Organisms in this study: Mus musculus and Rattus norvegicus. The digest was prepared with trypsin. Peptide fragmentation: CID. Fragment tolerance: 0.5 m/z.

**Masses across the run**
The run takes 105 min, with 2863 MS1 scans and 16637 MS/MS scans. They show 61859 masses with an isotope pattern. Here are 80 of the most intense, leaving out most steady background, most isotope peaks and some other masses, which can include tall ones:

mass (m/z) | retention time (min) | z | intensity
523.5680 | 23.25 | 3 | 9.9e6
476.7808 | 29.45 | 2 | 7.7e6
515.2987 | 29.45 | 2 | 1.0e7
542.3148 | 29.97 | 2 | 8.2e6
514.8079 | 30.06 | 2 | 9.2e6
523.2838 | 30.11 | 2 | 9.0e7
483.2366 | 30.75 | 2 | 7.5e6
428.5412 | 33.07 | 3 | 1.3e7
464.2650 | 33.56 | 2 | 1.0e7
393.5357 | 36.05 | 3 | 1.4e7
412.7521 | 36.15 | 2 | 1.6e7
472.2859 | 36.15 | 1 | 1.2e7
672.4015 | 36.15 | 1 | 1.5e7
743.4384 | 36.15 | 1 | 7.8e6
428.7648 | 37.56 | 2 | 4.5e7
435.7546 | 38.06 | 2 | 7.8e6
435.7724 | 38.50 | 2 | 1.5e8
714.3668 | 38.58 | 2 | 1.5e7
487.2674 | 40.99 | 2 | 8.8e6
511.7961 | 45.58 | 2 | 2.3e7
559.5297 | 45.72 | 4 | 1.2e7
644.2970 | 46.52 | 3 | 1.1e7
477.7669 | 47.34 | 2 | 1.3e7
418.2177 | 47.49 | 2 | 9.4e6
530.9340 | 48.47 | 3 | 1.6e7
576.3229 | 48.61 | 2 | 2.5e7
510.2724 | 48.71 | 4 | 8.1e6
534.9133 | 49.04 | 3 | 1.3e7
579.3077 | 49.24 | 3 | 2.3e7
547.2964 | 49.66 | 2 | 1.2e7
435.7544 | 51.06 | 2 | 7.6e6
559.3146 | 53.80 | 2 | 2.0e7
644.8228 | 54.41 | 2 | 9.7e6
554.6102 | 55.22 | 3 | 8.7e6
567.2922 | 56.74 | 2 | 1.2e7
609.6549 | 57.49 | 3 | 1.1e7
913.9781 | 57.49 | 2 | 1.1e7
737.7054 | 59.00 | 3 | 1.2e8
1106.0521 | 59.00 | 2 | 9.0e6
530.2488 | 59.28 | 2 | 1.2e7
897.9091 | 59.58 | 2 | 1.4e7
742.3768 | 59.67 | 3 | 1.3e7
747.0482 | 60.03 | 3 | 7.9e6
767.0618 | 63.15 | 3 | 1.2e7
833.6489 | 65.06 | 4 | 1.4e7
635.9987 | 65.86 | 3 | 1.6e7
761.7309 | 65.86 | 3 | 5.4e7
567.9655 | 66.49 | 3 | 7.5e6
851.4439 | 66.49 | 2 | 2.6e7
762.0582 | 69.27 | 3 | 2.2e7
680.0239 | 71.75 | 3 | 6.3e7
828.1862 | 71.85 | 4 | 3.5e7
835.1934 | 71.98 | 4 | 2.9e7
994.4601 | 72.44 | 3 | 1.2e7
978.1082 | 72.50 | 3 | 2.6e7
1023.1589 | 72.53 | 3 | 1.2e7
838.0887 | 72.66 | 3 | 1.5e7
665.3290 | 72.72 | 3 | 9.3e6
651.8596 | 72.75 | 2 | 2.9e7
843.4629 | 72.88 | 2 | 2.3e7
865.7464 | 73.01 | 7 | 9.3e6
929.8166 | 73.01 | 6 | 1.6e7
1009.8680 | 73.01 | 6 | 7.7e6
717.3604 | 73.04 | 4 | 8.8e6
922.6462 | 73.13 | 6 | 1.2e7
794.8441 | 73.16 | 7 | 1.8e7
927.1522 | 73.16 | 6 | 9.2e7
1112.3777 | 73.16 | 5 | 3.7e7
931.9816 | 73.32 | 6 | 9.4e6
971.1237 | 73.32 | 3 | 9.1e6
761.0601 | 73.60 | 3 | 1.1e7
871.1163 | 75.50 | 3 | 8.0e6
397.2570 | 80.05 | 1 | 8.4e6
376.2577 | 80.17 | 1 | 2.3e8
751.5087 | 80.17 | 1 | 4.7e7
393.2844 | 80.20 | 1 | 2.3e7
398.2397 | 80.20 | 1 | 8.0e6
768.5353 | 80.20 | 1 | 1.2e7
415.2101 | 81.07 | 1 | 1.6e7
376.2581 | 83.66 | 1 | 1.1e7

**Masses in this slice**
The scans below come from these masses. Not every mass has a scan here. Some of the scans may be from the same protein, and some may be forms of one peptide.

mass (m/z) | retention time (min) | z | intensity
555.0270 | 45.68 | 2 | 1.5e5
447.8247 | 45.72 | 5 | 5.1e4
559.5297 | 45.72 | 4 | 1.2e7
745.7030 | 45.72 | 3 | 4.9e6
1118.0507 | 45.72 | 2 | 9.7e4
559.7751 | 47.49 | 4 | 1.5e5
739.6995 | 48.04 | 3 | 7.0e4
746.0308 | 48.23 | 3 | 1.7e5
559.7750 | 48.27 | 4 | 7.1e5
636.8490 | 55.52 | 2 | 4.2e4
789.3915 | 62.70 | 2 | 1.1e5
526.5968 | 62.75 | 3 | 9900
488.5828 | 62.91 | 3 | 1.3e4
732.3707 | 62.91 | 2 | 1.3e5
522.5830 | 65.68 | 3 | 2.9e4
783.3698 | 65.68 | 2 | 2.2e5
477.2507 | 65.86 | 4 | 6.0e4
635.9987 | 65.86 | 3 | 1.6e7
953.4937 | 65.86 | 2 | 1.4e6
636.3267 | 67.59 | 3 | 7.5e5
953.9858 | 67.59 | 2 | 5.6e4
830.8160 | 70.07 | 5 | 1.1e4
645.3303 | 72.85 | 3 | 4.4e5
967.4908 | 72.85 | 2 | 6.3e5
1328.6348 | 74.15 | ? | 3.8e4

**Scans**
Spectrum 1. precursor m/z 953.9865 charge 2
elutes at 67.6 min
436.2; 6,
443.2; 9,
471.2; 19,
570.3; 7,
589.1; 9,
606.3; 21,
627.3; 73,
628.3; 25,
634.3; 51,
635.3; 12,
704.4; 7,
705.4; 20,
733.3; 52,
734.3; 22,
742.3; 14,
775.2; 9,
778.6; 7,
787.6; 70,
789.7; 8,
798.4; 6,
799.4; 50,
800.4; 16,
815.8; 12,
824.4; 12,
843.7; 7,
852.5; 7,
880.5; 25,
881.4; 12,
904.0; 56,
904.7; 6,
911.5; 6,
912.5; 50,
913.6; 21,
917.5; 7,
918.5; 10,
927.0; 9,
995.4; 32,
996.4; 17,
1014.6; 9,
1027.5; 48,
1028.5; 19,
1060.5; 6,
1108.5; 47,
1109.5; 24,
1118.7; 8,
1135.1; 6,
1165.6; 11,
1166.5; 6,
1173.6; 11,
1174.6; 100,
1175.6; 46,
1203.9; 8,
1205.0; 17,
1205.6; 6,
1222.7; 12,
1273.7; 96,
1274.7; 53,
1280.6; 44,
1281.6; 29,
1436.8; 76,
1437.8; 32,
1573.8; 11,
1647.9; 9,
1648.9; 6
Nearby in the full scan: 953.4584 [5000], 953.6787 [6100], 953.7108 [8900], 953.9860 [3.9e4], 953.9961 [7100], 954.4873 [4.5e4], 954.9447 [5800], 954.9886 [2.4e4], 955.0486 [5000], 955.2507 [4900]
Sequence: GYIHYVFDLGN[Deamidated]GPNVIK
ID confidence: near certain
What each peak is:
443.2	a4
471.2	b4
570.3	y5
606.3	a5
627.3	y6
628.3	y6 13C
634.3	b5
635.3	b5 13C
705.4	a6
733.3	b6
734.3	b6 13C
742.3	y7
778.6	y14-H2O++
787.6	y14++
799.4	y8
800.4	y8 13C
824.4	b15++
852.5	a7
880.5	b7
881.4	b7 13C
912.5	y9
913.6	y9 13C
995.4	b8
996.4	b8 13C
1027.5	y10
1028.5	y10 13C
1108.5	b9
1109.5	b9 13C
1165.6	b10
1166.5	b10 13C
1174.6	y11
1175.6	y11 13C
1273.7	y12
1274.7	y12 13C
1280.6	b11
1281.6	b11 13C
1436.8	y13
1437.8	y13 13C
1573.8	y14
1647.9	b15
1648.9	b15 13C

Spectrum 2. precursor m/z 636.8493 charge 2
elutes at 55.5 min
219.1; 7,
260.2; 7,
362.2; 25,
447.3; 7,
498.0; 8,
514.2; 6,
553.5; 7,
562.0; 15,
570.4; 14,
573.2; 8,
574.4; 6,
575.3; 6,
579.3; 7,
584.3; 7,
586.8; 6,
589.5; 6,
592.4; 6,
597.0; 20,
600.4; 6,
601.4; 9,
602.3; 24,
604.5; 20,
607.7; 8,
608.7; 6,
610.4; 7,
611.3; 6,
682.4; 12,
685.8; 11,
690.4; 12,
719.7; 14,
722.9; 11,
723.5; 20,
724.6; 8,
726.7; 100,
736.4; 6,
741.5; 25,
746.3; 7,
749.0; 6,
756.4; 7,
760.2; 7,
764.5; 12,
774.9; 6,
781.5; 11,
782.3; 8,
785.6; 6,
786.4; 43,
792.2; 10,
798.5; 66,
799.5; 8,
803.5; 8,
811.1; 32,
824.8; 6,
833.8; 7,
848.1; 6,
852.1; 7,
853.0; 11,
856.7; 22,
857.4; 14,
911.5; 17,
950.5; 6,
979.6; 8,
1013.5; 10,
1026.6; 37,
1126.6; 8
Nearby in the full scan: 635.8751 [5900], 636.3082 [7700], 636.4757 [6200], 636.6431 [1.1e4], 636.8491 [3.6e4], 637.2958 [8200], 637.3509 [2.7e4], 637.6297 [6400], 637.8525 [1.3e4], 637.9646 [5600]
Sequence: VFDLGNGPNVIK
ID confidence: near certain
What each peak is:
219.1	a2
260.2	y2
362.2	b3
447.3	a4
514.2	b5-H2O
570.4	y5
610.4	y6-NH3
723.5	y7-H2O
724.6	y7-H2O 13C
741.5	y7
781.5	y8-NH3
798.5	y8
799.5	y8 13C
911.5	y9
1013.5	b10
1026.6	y10
1126.6	b11

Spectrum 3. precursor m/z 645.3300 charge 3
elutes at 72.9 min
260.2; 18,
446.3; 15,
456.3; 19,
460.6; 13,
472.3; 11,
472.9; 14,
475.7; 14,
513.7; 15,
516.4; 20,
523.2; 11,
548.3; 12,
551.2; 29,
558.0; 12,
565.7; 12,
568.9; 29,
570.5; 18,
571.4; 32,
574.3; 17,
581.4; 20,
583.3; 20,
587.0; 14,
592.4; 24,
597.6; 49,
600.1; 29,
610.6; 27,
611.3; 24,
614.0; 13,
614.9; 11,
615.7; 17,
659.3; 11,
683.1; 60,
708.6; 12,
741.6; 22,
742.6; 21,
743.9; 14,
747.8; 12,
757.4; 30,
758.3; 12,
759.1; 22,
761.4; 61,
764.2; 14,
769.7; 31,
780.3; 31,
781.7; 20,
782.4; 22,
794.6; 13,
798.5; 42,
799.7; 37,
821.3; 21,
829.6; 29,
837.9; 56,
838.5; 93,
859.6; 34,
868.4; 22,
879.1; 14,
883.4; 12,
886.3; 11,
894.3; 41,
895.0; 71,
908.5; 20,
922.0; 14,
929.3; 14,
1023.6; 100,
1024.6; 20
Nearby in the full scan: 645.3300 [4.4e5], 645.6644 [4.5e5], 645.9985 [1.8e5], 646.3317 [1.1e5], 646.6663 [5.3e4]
Compared with scan 2, this peptide measures about 661.28 Da heavier. The peaks in common include scan 2's y2, y5, y7 and y8. Shifted by that mass: scan 2's b3 to 1023.6 (b8 here).
Sequence: [Formyl]-GYIHYVFDLGNGPNVIK
ID confidence: likely
What each peak is:
260.2	y2
456.3	y9++ or y4-NH3
513.7	y10++
568.9	b9++
570.5	y5
597.6	b10++
683.1	b12++
741.6	y7
761.4	b6
798.5	y8
837.9	b15++
894.3	b16++
908.5	b7
1023.6	b8
1024.6	b8 13C

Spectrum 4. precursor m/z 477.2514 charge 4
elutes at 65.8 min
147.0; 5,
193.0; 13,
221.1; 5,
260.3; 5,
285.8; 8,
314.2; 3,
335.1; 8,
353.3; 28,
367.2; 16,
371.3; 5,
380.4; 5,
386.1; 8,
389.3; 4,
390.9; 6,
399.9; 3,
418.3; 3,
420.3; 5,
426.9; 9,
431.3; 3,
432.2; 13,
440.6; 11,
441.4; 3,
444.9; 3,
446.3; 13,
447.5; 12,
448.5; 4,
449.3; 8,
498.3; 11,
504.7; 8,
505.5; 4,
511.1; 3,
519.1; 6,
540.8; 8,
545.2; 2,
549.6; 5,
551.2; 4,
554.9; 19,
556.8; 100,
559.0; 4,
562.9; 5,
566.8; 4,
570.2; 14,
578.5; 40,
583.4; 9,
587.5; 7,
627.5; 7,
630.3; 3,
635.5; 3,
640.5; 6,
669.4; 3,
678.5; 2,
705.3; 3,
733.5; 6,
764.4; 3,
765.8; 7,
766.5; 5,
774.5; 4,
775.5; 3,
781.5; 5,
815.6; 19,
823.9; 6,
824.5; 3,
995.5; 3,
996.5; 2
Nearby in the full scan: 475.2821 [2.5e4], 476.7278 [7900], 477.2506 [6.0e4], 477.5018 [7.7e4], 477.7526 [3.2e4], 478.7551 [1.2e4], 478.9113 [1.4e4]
Compared with scan 1, the neutral mass is about 0.98 Da lighter. The peaks in common include scan 1's b6, b8, y5 and y6.
Sequence: GYIHYVFDLGNGPNVIK
ID confidence: near certain
What each peak is:
147.0	y1
193.0	a2
221.1	b2
260.3	y2
367.2	b6++
399.9	y8++
440.6	b7++
498.3	b8++
554.9	b9++
556.8	y15-H2O+++
570.2	y5
578.5	y11-H2O++
583.4	b10++
587.5	y11++
627.5	y6
640.5	b11++
733.5	b6
774.5	b14++
823.9	b15++
995.5	b8
996.5	b8 13C

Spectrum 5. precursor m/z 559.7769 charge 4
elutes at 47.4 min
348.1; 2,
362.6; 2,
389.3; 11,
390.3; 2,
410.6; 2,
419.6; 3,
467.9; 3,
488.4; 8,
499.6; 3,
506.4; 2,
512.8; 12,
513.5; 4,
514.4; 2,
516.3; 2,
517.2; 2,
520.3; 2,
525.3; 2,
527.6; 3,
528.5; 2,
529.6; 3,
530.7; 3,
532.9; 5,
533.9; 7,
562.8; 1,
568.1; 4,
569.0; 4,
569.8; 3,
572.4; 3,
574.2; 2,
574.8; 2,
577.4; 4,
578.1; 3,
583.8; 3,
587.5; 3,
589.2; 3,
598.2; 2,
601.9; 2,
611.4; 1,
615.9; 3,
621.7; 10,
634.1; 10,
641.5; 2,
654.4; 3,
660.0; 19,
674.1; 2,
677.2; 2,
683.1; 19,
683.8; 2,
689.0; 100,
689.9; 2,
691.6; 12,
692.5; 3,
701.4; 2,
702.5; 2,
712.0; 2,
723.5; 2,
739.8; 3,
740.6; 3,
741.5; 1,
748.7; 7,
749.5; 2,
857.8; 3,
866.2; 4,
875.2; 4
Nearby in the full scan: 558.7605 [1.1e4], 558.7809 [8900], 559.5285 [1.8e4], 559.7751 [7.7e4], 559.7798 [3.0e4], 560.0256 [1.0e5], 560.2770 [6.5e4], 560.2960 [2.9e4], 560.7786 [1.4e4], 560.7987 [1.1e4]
Sequence: GNSDRPLNDNQ[Deamidated]WHNVVITR
ID confidence: long shot
Not ruled out: GNSDRPLN[Deamidated]DNQWHNVVITR - long shot; GNSDRPLNDN[Deamidated]QWHNVVITR - long shot; GN[Deamidated]SDRPLNDNQWHNVVITR - long shot
These differ only in where the modification sits.
What each peak is for the first candidate:
389.3	y3
390.3	y3 13C
488.4	y4
512.8	b13+++ or y8++
577.4	y9++
587.5	y5
621.7	y15+++
683.1	y11-H2O++ or y17-H2O+++
689.0	y17+++
701.4	y6

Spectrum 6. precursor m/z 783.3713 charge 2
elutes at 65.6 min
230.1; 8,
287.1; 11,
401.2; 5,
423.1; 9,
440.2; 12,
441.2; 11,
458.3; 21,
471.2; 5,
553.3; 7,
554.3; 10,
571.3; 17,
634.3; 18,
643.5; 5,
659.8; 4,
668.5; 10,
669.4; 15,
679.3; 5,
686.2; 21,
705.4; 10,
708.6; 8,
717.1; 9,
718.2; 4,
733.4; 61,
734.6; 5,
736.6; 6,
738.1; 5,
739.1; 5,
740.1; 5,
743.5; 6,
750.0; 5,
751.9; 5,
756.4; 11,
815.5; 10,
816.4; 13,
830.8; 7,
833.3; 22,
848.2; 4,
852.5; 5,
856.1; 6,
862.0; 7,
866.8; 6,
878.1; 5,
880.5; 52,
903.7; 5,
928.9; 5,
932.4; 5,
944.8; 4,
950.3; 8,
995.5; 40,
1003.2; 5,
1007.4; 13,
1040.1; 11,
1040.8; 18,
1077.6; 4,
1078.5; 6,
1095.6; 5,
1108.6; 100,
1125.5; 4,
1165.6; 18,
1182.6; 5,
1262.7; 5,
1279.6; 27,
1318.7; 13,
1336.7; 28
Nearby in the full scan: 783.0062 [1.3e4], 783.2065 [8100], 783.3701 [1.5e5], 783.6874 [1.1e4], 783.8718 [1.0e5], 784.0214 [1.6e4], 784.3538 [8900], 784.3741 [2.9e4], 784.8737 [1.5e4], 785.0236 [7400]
Compared with scan 4, the neutral mass is about 340.25 Da lighter. Recurring here: that scan's b6 and b8. Shifted by that mass: that scan's y5 to 230.1 (y2 here), y6 to 287.1 (y3 here).
Sequence: GYIHYVFDLGNGPN
ID confidence: near certain
What each peak is:
230.1	y2
287.1	y3
401.2	y4
440.2	y5-H2O
458.3	y5
471.2	b4
553.3	y6-H2O
554.3	y6-NH3
571.3	y6
634.3	b5
669.4	y7-NH3
686.2	y7
705.4	a6
733.4	b6
815.5	y8-H2O
816.4	y8-NH3
833.3	y8
852.5	a7
880.5	b7
932.4	y9
995.5	b8
1077.6	y10-H2O
1078.5	y10-NH3
1095.6	y10
1108.6	b9
1165.6	b10
1262.7	b11-NH3
1279.6	b11
1318.7	b12-H2O
1336.7	b12

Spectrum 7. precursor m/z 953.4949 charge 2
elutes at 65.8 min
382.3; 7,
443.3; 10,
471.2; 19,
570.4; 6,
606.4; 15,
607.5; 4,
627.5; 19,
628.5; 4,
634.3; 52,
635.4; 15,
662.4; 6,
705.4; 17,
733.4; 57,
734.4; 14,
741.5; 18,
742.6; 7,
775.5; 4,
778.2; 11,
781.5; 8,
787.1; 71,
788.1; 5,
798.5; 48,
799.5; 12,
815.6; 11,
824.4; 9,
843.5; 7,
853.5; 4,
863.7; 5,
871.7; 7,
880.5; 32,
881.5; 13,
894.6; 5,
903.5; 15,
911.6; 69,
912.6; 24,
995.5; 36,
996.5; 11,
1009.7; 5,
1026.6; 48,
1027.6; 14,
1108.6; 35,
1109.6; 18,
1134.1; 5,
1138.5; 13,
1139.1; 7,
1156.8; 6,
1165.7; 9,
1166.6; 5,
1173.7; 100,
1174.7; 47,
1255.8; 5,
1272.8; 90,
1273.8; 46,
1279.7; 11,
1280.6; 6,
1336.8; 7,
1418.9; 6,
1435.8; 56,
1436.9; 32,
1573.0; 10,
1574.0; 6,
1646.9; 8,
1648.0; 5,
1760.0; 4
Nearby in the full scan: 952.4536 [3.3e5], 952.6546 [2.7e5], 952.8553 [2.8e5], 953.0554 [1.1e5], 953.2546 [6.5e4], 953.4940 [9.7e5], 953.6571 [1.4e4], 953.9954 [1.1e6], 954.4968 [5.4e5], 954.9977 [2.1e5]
Same neutral mass as scan 4, in a different charge state and at about the same time. Recurring here: scan 4's b6, b8, y5 and y6.
Sequence: GYIHYVFDLGNGPNVIK
ID confidence: near certain
What each peak is:
443.3	a4
471.2	b4
570.4	y5
606.4	a5
627.5	y6
628.5	y6 13C
634.3	b5
635.4	b5 13C
705.4	a6
733.4	b6
734.4	b6 13C
741.5	y7
742.6	y7 13C
778.2	y14-H2O++
781.5	y8-NH3
787.1	y14++
798.5	y8
799.5	y8 13C
843.5	y15++
880.5	b7
881.5	b7 13C
894.6	y9-NH3
911.6	y9
912.6	y9 13C
995.5	b8
996.5	b8 13C
1009.7	y10-NH3
1026.6	y10
1027.6	y10 13C
1108.6	b9
1109.6	b9 13C
1156.8	y11-NH3
1165.7	b10
1166.6	b10 13C
1173.7	y11
1174.7	y11 13C
1255.8	y12-NH3
1272.8	y12
1273.8	y12 13C
1279.7	b11
1280.6	b11 13C
1336.8	b12
1418.9	y13-NH3
1435.8	y13
1436.9	y13 13C
1573.0	y14
1574.0	y14 13C
1646.9	b15
1648.0	b15 13C
1760.0	b16

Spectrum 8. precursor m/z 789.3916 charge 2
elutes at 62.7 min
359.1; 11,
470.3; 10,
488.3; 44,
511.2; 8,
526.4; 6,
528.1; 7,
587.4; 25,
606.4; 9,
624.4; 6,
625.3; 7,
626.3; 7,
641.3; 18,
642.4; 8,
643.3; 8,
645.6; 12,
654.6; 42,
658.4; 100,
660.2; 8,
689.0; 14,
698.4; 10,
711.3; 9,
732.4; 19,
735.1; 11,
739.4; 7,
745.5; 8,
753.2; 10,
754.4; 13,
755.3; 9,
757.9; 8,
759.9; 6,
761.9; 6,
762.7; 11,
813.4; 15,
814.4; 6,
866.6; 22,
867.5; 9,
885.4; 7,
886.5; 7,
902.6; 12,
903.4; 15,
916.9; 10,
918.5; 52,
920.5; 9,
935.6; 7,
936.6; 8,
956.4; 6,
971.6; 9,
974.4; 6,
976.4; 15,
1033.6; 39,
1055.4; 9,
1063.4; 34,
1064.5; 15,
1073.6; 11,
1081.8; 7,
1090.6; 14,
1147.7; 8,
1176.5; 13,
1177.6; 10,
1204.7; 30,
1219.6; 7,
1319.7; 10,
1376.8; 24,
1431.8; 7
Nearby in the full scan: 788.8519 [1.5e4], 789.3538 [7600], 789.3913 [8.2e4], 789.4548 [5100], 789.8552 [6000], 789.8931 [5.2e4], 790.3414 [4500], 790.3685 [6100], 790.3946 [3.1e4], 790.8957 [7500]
Sequence: NSGDGNDFIAVELVK
ID confidence: near certain
What each peak is:
359.1	y3
470.3	y4-H2O
488.3	y4
528.1	b6-NH3
587.4	y5
658.4	y6
660.2	b7
689.0	y13++
732.4	y14++
903.4	b9-NH3
918.5	y8
920.5	b9
974.4	b10-NH3
1033.6	y9
1090.6	b11
1147.7	y10
1204.7	y11
1219.6	b12
1319.7	y12
1376.8	y13
1431.8	b14

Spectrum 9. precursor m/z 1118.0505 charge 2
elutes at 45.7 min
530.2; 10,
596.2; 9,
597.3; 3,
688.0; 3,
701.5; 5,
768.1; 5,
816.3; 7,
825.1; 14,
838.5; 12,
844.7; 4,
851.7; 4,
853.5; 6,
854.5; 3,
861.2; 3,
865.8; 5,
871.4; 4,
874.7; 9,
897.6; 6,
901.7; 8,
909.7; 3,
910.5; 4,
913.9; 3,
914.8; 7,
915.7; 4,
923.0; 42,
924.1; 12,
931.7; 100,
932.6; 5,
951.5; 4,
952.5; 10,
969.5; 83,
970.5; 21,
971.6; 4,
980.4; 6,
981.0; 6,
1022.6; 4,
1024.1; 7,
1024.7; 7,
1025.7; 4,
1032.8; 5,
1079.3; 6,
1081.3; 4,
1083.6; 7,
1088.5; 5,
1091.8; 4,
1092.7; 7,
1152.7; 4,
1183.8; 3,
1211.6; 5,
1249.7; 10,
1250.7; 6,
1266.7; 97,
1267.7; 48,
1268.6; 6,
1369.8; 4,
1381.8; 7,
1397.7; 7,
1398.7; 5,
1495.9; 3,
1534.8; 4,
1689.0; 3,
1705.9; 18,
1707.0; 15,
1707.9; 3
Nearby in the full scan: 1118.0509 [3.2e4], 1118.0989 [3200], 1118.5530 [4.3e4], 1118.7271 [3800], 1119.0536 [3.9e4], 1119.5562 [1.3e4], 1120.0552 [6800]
Sequence: GNSDRPLNDNQWHNVVITR
ID confidence: near certain
What each peak is:
530.2	b5
701.5	y6
825.1	b14++
838.5	y7
853.5	y14++
874.7	b15++
931.7	y15++
951.5	b9-H2O
952.5	b9-NH3
969.5	b9
970.5	b9 13C
1024.7	y8
1025.7	y8 13C
1083.6	b10
1152.7	y9
1211.6	b11
1249.7	y10-NH3
1250.7	y10-NH3 13C
1266.7	y10
1267.7	y10 13C
1381.8	y11
1397.7	b12
1398.7	b12 13C
1495.9	y12
1534.8	b13
1705.9	y14
1707.0	y14 13C

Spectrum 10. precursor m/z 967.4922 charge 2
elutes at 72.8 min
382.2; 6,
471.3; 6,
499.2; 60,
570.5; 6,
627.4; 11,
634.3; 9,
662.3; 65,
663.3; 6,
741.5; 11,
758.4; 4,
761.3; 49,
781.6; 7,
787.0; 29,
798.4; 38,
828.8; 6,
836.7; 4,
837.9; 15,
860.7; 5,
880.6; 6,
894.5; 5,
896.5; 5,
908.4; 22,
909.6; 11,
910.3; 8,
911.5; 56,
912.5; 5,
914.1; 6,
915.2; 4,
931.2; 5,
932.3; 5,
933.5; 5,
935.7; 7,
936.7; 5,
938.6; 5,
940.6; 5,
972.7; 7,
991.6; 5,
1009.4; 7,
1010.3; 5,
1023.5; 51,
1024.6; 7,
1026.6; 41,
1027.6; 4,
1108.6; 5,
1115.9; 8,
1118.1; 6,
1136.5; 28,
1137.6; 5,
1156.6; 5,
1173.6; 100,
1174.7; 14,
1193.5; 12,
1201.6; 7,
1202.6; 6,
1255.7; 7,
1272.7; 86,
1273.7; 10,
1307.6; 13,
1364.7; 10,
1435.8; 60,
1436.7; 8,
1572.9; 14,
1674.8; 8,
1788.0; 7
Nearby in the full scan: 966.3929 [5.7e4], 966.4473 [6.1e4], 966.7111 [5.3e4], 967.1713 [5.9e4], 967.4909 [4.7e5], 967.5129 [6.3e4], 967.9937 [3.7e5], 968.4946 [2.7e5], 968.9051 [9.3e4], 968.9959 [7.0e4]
Compared with scan 4, this peptide measures about 27.99 Da heavier. Recurring here: scan 4's y5 and y6. Shifted by that mass, divided by the ion's charge: that scan's b6 to 761.3, b8 to 1023.5, b15++ to 837.9.
Sequence: [Formyl]-GYIHYVFDLGNGPNVIK
ID confidence: likely
What each peak is:
471.3	a4
499.2	b4
570.5	y5
627.4	y6
634.3	a5
662.3	b5
663.3	b5 13C
741.5	y7
761.3	b6
781.6	y8-NH3
787.0	y14++
798.4	y8
837.9	b15++
880.6	a7
894.5	y9-NH3
908.4	b7
909.6	b7 13C
911.5	y9
912.5	y9 13C
1023.5	b8
1024.6	b8 13C
1026.6	y10
1027.6	y10 13C
1108.6	a9
1136.5	b9
1137.6	b9 13C
1156.6	y11-NH3
1173.6	y11
1174.7	y11 13C
1193.5	b10
1255.7	y12-NH3
1272.7	y12
1273.7	y12 13C
1307.6	b11
1364.7	b12
1435.8	y13
1436.7	y13 13C
1572.9	y14
1674.8	b15
1788.0	b16

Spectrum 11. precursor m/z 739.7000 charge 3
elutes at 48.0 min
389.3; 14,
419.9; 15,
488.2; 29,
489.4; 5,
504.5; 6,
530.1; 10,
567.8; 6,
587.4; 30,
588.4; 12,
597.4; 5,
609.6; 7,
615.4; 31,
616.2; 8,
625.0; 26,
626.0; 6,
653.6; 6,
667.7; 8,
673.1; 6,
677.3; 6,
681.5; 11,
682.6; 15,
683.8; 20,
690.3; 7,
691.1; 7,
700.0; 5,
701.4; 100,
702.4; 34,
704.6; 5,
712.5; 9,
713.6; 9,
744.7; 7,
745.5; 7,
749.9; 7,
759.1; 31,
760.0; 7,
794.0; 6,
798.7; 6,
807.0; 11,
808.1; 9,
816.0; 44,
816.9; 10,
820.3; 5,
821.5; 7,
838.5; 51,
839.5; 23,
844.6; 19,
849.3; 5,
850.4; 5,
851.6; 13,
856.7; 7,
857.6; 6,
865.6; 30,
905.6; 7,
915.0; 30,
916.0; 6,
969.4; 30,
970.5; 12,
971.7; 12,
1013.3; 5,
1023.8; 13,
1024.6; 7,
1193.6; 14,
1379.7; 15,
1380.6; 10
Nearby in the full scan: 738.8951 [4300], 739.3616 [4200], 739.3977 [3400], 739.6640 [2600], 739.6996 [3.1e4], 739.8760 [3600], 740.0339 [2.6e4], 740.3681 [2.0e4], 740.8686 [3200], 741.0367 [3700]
Sequence: unidentified

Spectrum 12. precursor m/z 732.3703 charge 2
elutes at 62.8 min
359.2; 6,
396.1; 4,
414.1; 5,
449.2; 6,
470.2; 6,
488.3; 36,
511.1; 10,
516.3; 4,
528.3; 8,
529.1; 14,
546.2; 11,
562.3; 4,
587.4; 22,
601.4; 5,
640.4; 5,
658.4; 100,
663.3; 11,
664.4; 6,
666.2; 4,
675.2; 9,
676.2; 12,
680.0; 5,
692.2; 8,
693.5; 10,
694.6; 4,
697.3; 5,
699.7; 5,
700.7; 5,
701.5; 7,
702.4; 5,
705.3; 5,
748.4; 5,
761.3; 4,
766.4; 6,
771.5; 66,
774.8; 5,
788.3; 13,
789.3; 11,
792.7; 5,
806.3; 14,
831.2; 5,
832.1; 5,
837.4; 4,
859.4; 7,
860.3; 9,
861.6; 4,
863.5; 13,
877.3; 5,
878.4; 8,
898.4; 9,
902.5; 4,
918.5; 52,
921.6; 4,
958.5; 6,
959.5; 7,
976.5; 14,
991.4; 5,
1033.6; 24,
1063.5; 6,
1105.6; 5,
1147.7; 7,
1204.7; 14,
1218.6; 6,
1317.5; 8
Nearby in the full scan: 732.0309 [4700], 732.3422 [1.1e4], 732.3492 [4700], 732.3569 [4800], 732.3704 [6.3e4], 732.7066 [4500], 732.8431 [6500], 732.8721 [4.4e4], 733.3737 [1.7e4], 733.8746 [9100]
Against scan 8, the neutral mass is about 114.04 Da lighter. Shared peaks include that scan's y3, y4, y5, y6, y8, y9, y10 and y11. Moved by the same mass: scan 8's b7 to 546.2 (b6 here), b9 to 806.3 (b8 here), b11 to 976.5 (b10 here), b12 to 1105.6 (b11 here), b14 to 1317.5 (b13 here).
Sequence: SGDGNDFIAVELVK
ID confidence: near certain
What each peak is:
359.2	y3
414.1	b5-NH3
470.2	y4-H2O
488.3	y4
528.3	b6-H2O
529.1	b6-NH3
546.2	b6
587.4	y5
640.4	y6-H2O
658.4	y6
675.2	b7-H2O
676.2	b7-NH3
771.5	y7
788.3	b8-H2O
806.3	b8
859.4	b9-H2O
860.3	b9-NH3
877.3	b9
918.5	y8
958.5	b10-H2O
959.5	b10-NH3
976.5	b10
1033.6	y9
1105.6	b11
1147.7	y10
1204.7	y11
1218.6	b12
1317.5	b13

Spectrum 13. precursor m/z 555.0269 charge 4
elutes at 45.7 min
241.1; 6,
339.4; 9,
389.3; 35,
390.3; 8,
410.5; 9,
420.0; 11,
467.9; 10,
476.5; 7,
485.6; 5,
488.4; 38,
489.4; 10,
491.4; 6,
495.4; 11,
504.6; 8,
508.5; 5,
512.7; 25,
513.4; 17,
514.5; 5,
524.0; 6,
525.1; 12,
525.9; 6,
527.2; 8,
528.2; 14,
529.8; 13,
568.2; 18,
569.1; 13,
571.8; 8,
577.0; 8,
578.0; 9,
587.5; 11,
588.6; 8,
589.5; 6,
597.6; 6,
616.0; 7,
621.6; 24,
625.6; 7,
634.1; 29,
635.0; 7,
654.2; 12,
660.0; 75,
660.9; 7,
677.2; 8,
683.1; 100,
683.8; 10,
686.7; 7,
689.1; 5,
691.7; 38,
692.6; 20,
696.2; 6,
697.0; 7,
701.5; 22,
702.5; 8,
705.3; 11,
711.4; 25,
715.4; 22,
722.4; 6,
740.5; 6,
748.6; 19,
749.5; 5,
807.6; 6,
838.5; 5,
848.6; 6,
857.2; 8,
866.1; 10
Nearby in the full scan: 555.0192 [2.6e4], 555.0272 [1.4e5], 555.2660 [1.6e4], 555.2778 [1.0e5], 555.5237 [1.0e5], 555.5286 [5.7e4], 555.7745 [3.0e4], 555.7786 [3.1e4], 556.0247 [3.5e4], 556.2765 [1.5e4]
Sequence: GNSD[Dehydrated]RPLNDNQWHNVVITR
ID confidence: toss-up
Not ruled out: GNS[Dehydrated]DRPLNDNQWHNVVITR - long shot; GNSDRPLND[Dehydrated]NQWHNVVITR - long shot
These differ only in where the modification sits.
What each peak is for the first candidate:
241.1	b3-H2O
389.3	y3
390.3	y3 13C
420.0	y7++
488.4	y4
489.4	y4 13C
577.0	y9++
587.5	y5
621.6	y15+++
634.1	y10++
683.1	y17+++
691.7	y11++
701.5	y6
702.5	y6 13C
705.3	b7-NH3
722.4	b7
748.6	y12++
838.5	y7

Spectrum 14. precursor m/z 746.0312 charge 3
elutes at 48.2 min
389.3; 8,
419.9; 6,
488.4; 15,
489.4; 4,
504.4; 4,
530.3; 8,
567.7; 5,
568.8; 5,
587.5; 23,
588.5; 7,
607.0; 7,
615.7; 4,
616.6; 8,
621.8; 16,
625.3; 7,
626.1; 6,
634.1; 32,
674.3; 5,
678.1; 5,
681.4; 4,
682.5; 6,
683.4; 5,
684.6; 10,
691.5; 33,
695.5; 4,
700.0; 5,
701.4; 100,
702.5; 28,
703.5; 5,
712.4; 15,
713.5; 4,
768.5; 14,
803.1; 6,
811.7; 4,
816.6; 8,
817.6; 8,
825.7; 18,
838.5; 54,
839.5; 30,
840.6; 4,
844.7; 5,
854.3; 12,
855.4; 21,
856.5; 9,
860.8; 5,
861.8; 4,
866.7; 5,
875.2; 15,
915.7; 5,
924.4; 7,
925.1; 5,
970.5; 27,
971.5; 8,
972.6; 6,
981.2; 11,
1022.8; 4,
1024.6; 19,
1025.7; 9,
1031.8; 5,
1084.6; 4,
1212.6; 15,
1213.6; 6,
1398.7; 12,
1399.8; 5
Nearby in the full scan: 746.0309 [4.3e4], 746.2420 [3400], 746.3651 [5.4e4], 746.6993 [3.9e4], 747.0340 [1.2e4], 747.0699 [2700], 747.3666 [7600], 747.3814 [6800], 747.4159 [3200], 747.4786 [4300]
Relative to scan 9, the neutral mass is about 0.99 Da heavier. Shared peaks include scan 9's b5, y6, y7 and y8.
Sequence: GNSDRPLN[Deamidated]DNQWHNVVITR
ID confidence: very likely
What each peak is:
389.3	y3
488.4	y4
489.4	y4 13C
530.3	b5
587.5	y5
588.5	y5 13C
607.0	b11++
621.8	y15+++
634.1	y10++
684.6	y6-NH3
691.5	y11++
700.0	b12++
701.4	y6
702.5	y6 13C
712.4	a7
768.5	b13++
825.7	b14++
838.5	y7
839.5	y7 13C
854.3	y14++
855.4	b8
856.5	b8 13C
875.2	b15++
924.4	b16++
970.5	b9
971.5	b9 13C
981.2	b17++
1024.6	y8
1025.7	y8 13C
1031.8	b18++
1084.6	b10
1212.6	b11
1213.6	b11 13C
1398.7	b12
1399.8	b12 13C

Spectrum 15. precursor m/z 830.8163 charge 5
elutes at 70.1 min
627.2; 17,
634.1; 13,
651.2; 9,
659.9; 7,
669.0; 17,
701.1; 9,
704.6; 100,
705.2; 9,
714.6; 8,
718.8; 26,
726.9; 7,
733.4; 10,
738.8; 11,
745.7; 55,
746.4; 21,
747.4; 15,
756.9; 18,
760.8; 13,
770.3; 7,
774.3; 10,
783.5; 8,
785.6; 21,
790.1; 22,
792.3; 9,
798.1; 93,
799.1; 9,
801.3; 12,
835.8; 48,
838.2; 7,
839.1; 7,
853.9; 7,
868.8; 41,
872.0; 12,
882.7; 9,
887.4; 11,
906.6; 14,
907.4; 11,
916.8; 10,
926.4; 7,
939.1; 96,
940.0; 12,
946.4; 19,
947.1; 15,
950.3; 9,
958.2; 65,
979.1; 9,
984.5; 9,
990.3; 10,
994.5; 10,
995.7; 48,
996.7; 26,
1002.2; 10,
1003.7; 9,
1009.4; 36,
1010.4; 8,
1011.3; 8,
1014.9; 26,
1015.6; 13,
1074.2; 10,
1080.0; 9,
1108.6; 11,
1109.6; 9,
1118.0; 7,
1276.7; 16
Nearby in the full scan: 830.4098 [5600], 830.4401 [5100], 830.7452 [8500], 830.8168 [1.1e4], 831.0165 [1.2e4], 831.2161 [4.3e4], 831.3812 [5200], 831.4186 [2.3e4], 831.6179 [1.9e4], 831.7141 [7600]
Sequence: GYIHYVFDLGNGPNVIKGNS[Formyl]DRPLNDNQWHNVVITR
ID confidence: long shot
Not ruled out: GYIHYVFDLGNGPNVIKGNSDRPLNDNQWHNVVIT[Formyl]R - long shot
These differ only in where the modification sits.
What each peak is for the first candidate:
634.1	b5 or y10++
669.0	b12++
733.4	b6
774.3	b14++
798.1	y20+++
835.8	y21+++
868.8	y22+++
939.1	y24+++
958.2	y25+++
1108.6	b9
1109.6	b9 13C

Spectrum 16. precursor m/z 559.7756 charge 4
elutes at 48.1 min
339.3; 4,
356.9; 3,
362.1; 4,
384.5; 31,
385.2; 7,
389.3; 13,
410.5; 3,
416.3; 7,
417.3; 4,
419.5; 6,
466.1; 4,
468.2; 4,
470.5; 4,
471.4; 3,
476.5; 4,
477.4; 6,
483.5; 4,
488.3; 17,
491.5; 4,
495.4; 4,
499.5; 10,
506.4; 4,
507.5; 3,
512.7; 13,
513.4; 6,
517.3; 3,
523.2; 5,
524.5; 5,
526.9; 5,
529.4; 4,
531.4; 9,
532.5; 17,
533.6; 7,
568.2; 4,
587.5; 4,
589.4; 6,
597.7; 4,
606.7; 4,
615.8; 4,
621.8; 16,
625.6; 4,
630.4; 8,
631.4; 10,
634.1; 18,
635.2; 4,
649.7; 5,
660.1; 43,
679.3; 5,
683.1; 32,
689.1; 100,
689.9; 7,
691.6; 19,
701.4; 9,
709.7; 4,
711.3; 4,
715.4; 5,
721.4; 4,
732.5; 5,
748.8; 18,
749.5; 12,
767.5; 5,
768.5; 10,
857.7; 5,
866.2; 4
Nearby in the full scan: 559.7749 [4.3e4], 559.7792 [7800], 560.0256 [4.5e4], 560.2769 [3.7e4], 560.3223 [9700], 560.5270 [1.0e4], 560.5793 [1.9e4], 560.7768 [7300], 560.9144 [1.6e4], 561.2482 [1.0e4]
Sequence: GN[Deamidated]SDRPLNDNQWHNVVITR
ID confidence: long shot
Not ruled out: GNSDRPLNDN[Deamidated]QWHNVVITR - long shot; GNSDRPLN[Deamidated]DNQWHNVVITR - long shot; GNSDRPLNDNQ[Deamidated]WHNVVITR - long shot
These differ only in where the modification sits.
What each peak is for the first candidate:
389.3	y3
488.3	y4
499.5	y12+++
512.7	b13+++ or y8++
587.5	y5
634.1	y10++
660.1	y16+++
689.1	y17+++
691.6	y11++
701.4	y6
748.8	y12++
768.5	b13++

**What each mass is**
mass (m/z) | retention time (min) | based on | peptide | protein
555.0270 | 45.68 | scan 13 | GNSD[Dehydrated]RPLNDNQWHNVVITR (site uncertain) | Nrxn3
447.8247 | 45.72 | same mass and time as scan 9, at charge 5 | GNSDRPLNDNQWHNVVITR | Nrxn3
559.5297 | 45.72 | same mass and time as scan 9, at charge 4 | GNSDRPLNDNQWHNVVITR | Nrxn3
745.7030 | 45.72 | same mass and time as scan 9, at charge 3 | GNSDRPLNDNQWHNVVITR | Nrxn3
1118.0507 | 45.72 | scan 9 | GNSDRPLNDNQWHNVVITR | Nrxn3
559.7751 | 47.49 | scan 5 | GNSDRPLNDNQ[Deamidated]WHNVVITR (site uncertain) | Nrxn3
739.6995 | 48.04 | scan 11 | unlabelled | -
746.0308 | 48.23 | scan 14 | GNSDRPLN[Deamidated]DNQWHNVVITR | Nrxn3
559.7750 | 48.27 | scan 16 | GN[Deamidated]SDRPLNDNQWHNVVITR (site uncertain) | Nrxn3
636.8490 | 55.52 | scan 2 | VFDLGNGPNVIK | Nrxn3
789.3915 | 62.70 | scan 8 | NSGDGNDFIAVELVK | Nrxn3
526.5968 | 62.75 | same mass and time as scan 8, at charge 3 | NSGDGNDFIAVELVK | Nrxn3
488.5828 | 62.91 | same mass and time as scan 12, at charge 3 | SGDGNDFIAVELVK | Nrxn3
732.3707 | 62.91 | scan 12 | SGDGNDFIAVELVK | Nrxn3
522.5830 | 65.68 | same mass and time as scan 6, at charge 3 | GYIHYVFDLGNGPN | Nrxn3
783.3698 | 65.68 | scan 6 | GYIHYVFDLGNGPN | Nrxn3
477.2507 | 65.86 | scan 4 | GYIHYVFDLGNGPNVIK | Nrxn3
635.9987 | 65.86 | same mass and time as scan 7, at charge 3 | GYIHYVFDLGNGPNVIK | Nrxn3
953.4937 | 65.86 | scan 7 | GYIHYVFDLGNGPNVIK | Nrxn3
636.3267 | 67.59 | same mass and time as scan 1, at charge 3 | GYIHYVFDLGN[Deamidated]GPNVIK | Nrxn3
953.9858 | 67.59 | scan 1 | GYIHYVFDLGN[Deamidated]GPNVIK | Nrxn3
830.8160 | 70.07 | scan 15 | GYIHYVFDLGNGPNVIKGNS[Formyl]DRPLNDNQWHNVVITR (only a guess) | Nrxn3, if the peptide is right
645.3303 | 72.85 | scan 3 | [Formyl]-GYIHYVFDLGNGPNVIK (uncertain) | Nrxn3, if the peptide is right
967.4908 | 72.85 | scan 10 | [Formyl]-GYIHYVFDLGNGPNVIK (uncertain) | Nrxn3, if the peptide is right
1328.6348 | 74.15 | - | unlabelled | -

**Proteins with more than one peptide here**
- Scans 1, 2, 4, 5, 6, 7, 8, 9, 12, 13, 14 and 16: 6 peptides of Neurexin-3 (Nrxn3, Q6P9K9). These scans cover residues 911-961 of its 1571 residues. Scans 3, 10 and 15 may belong here too.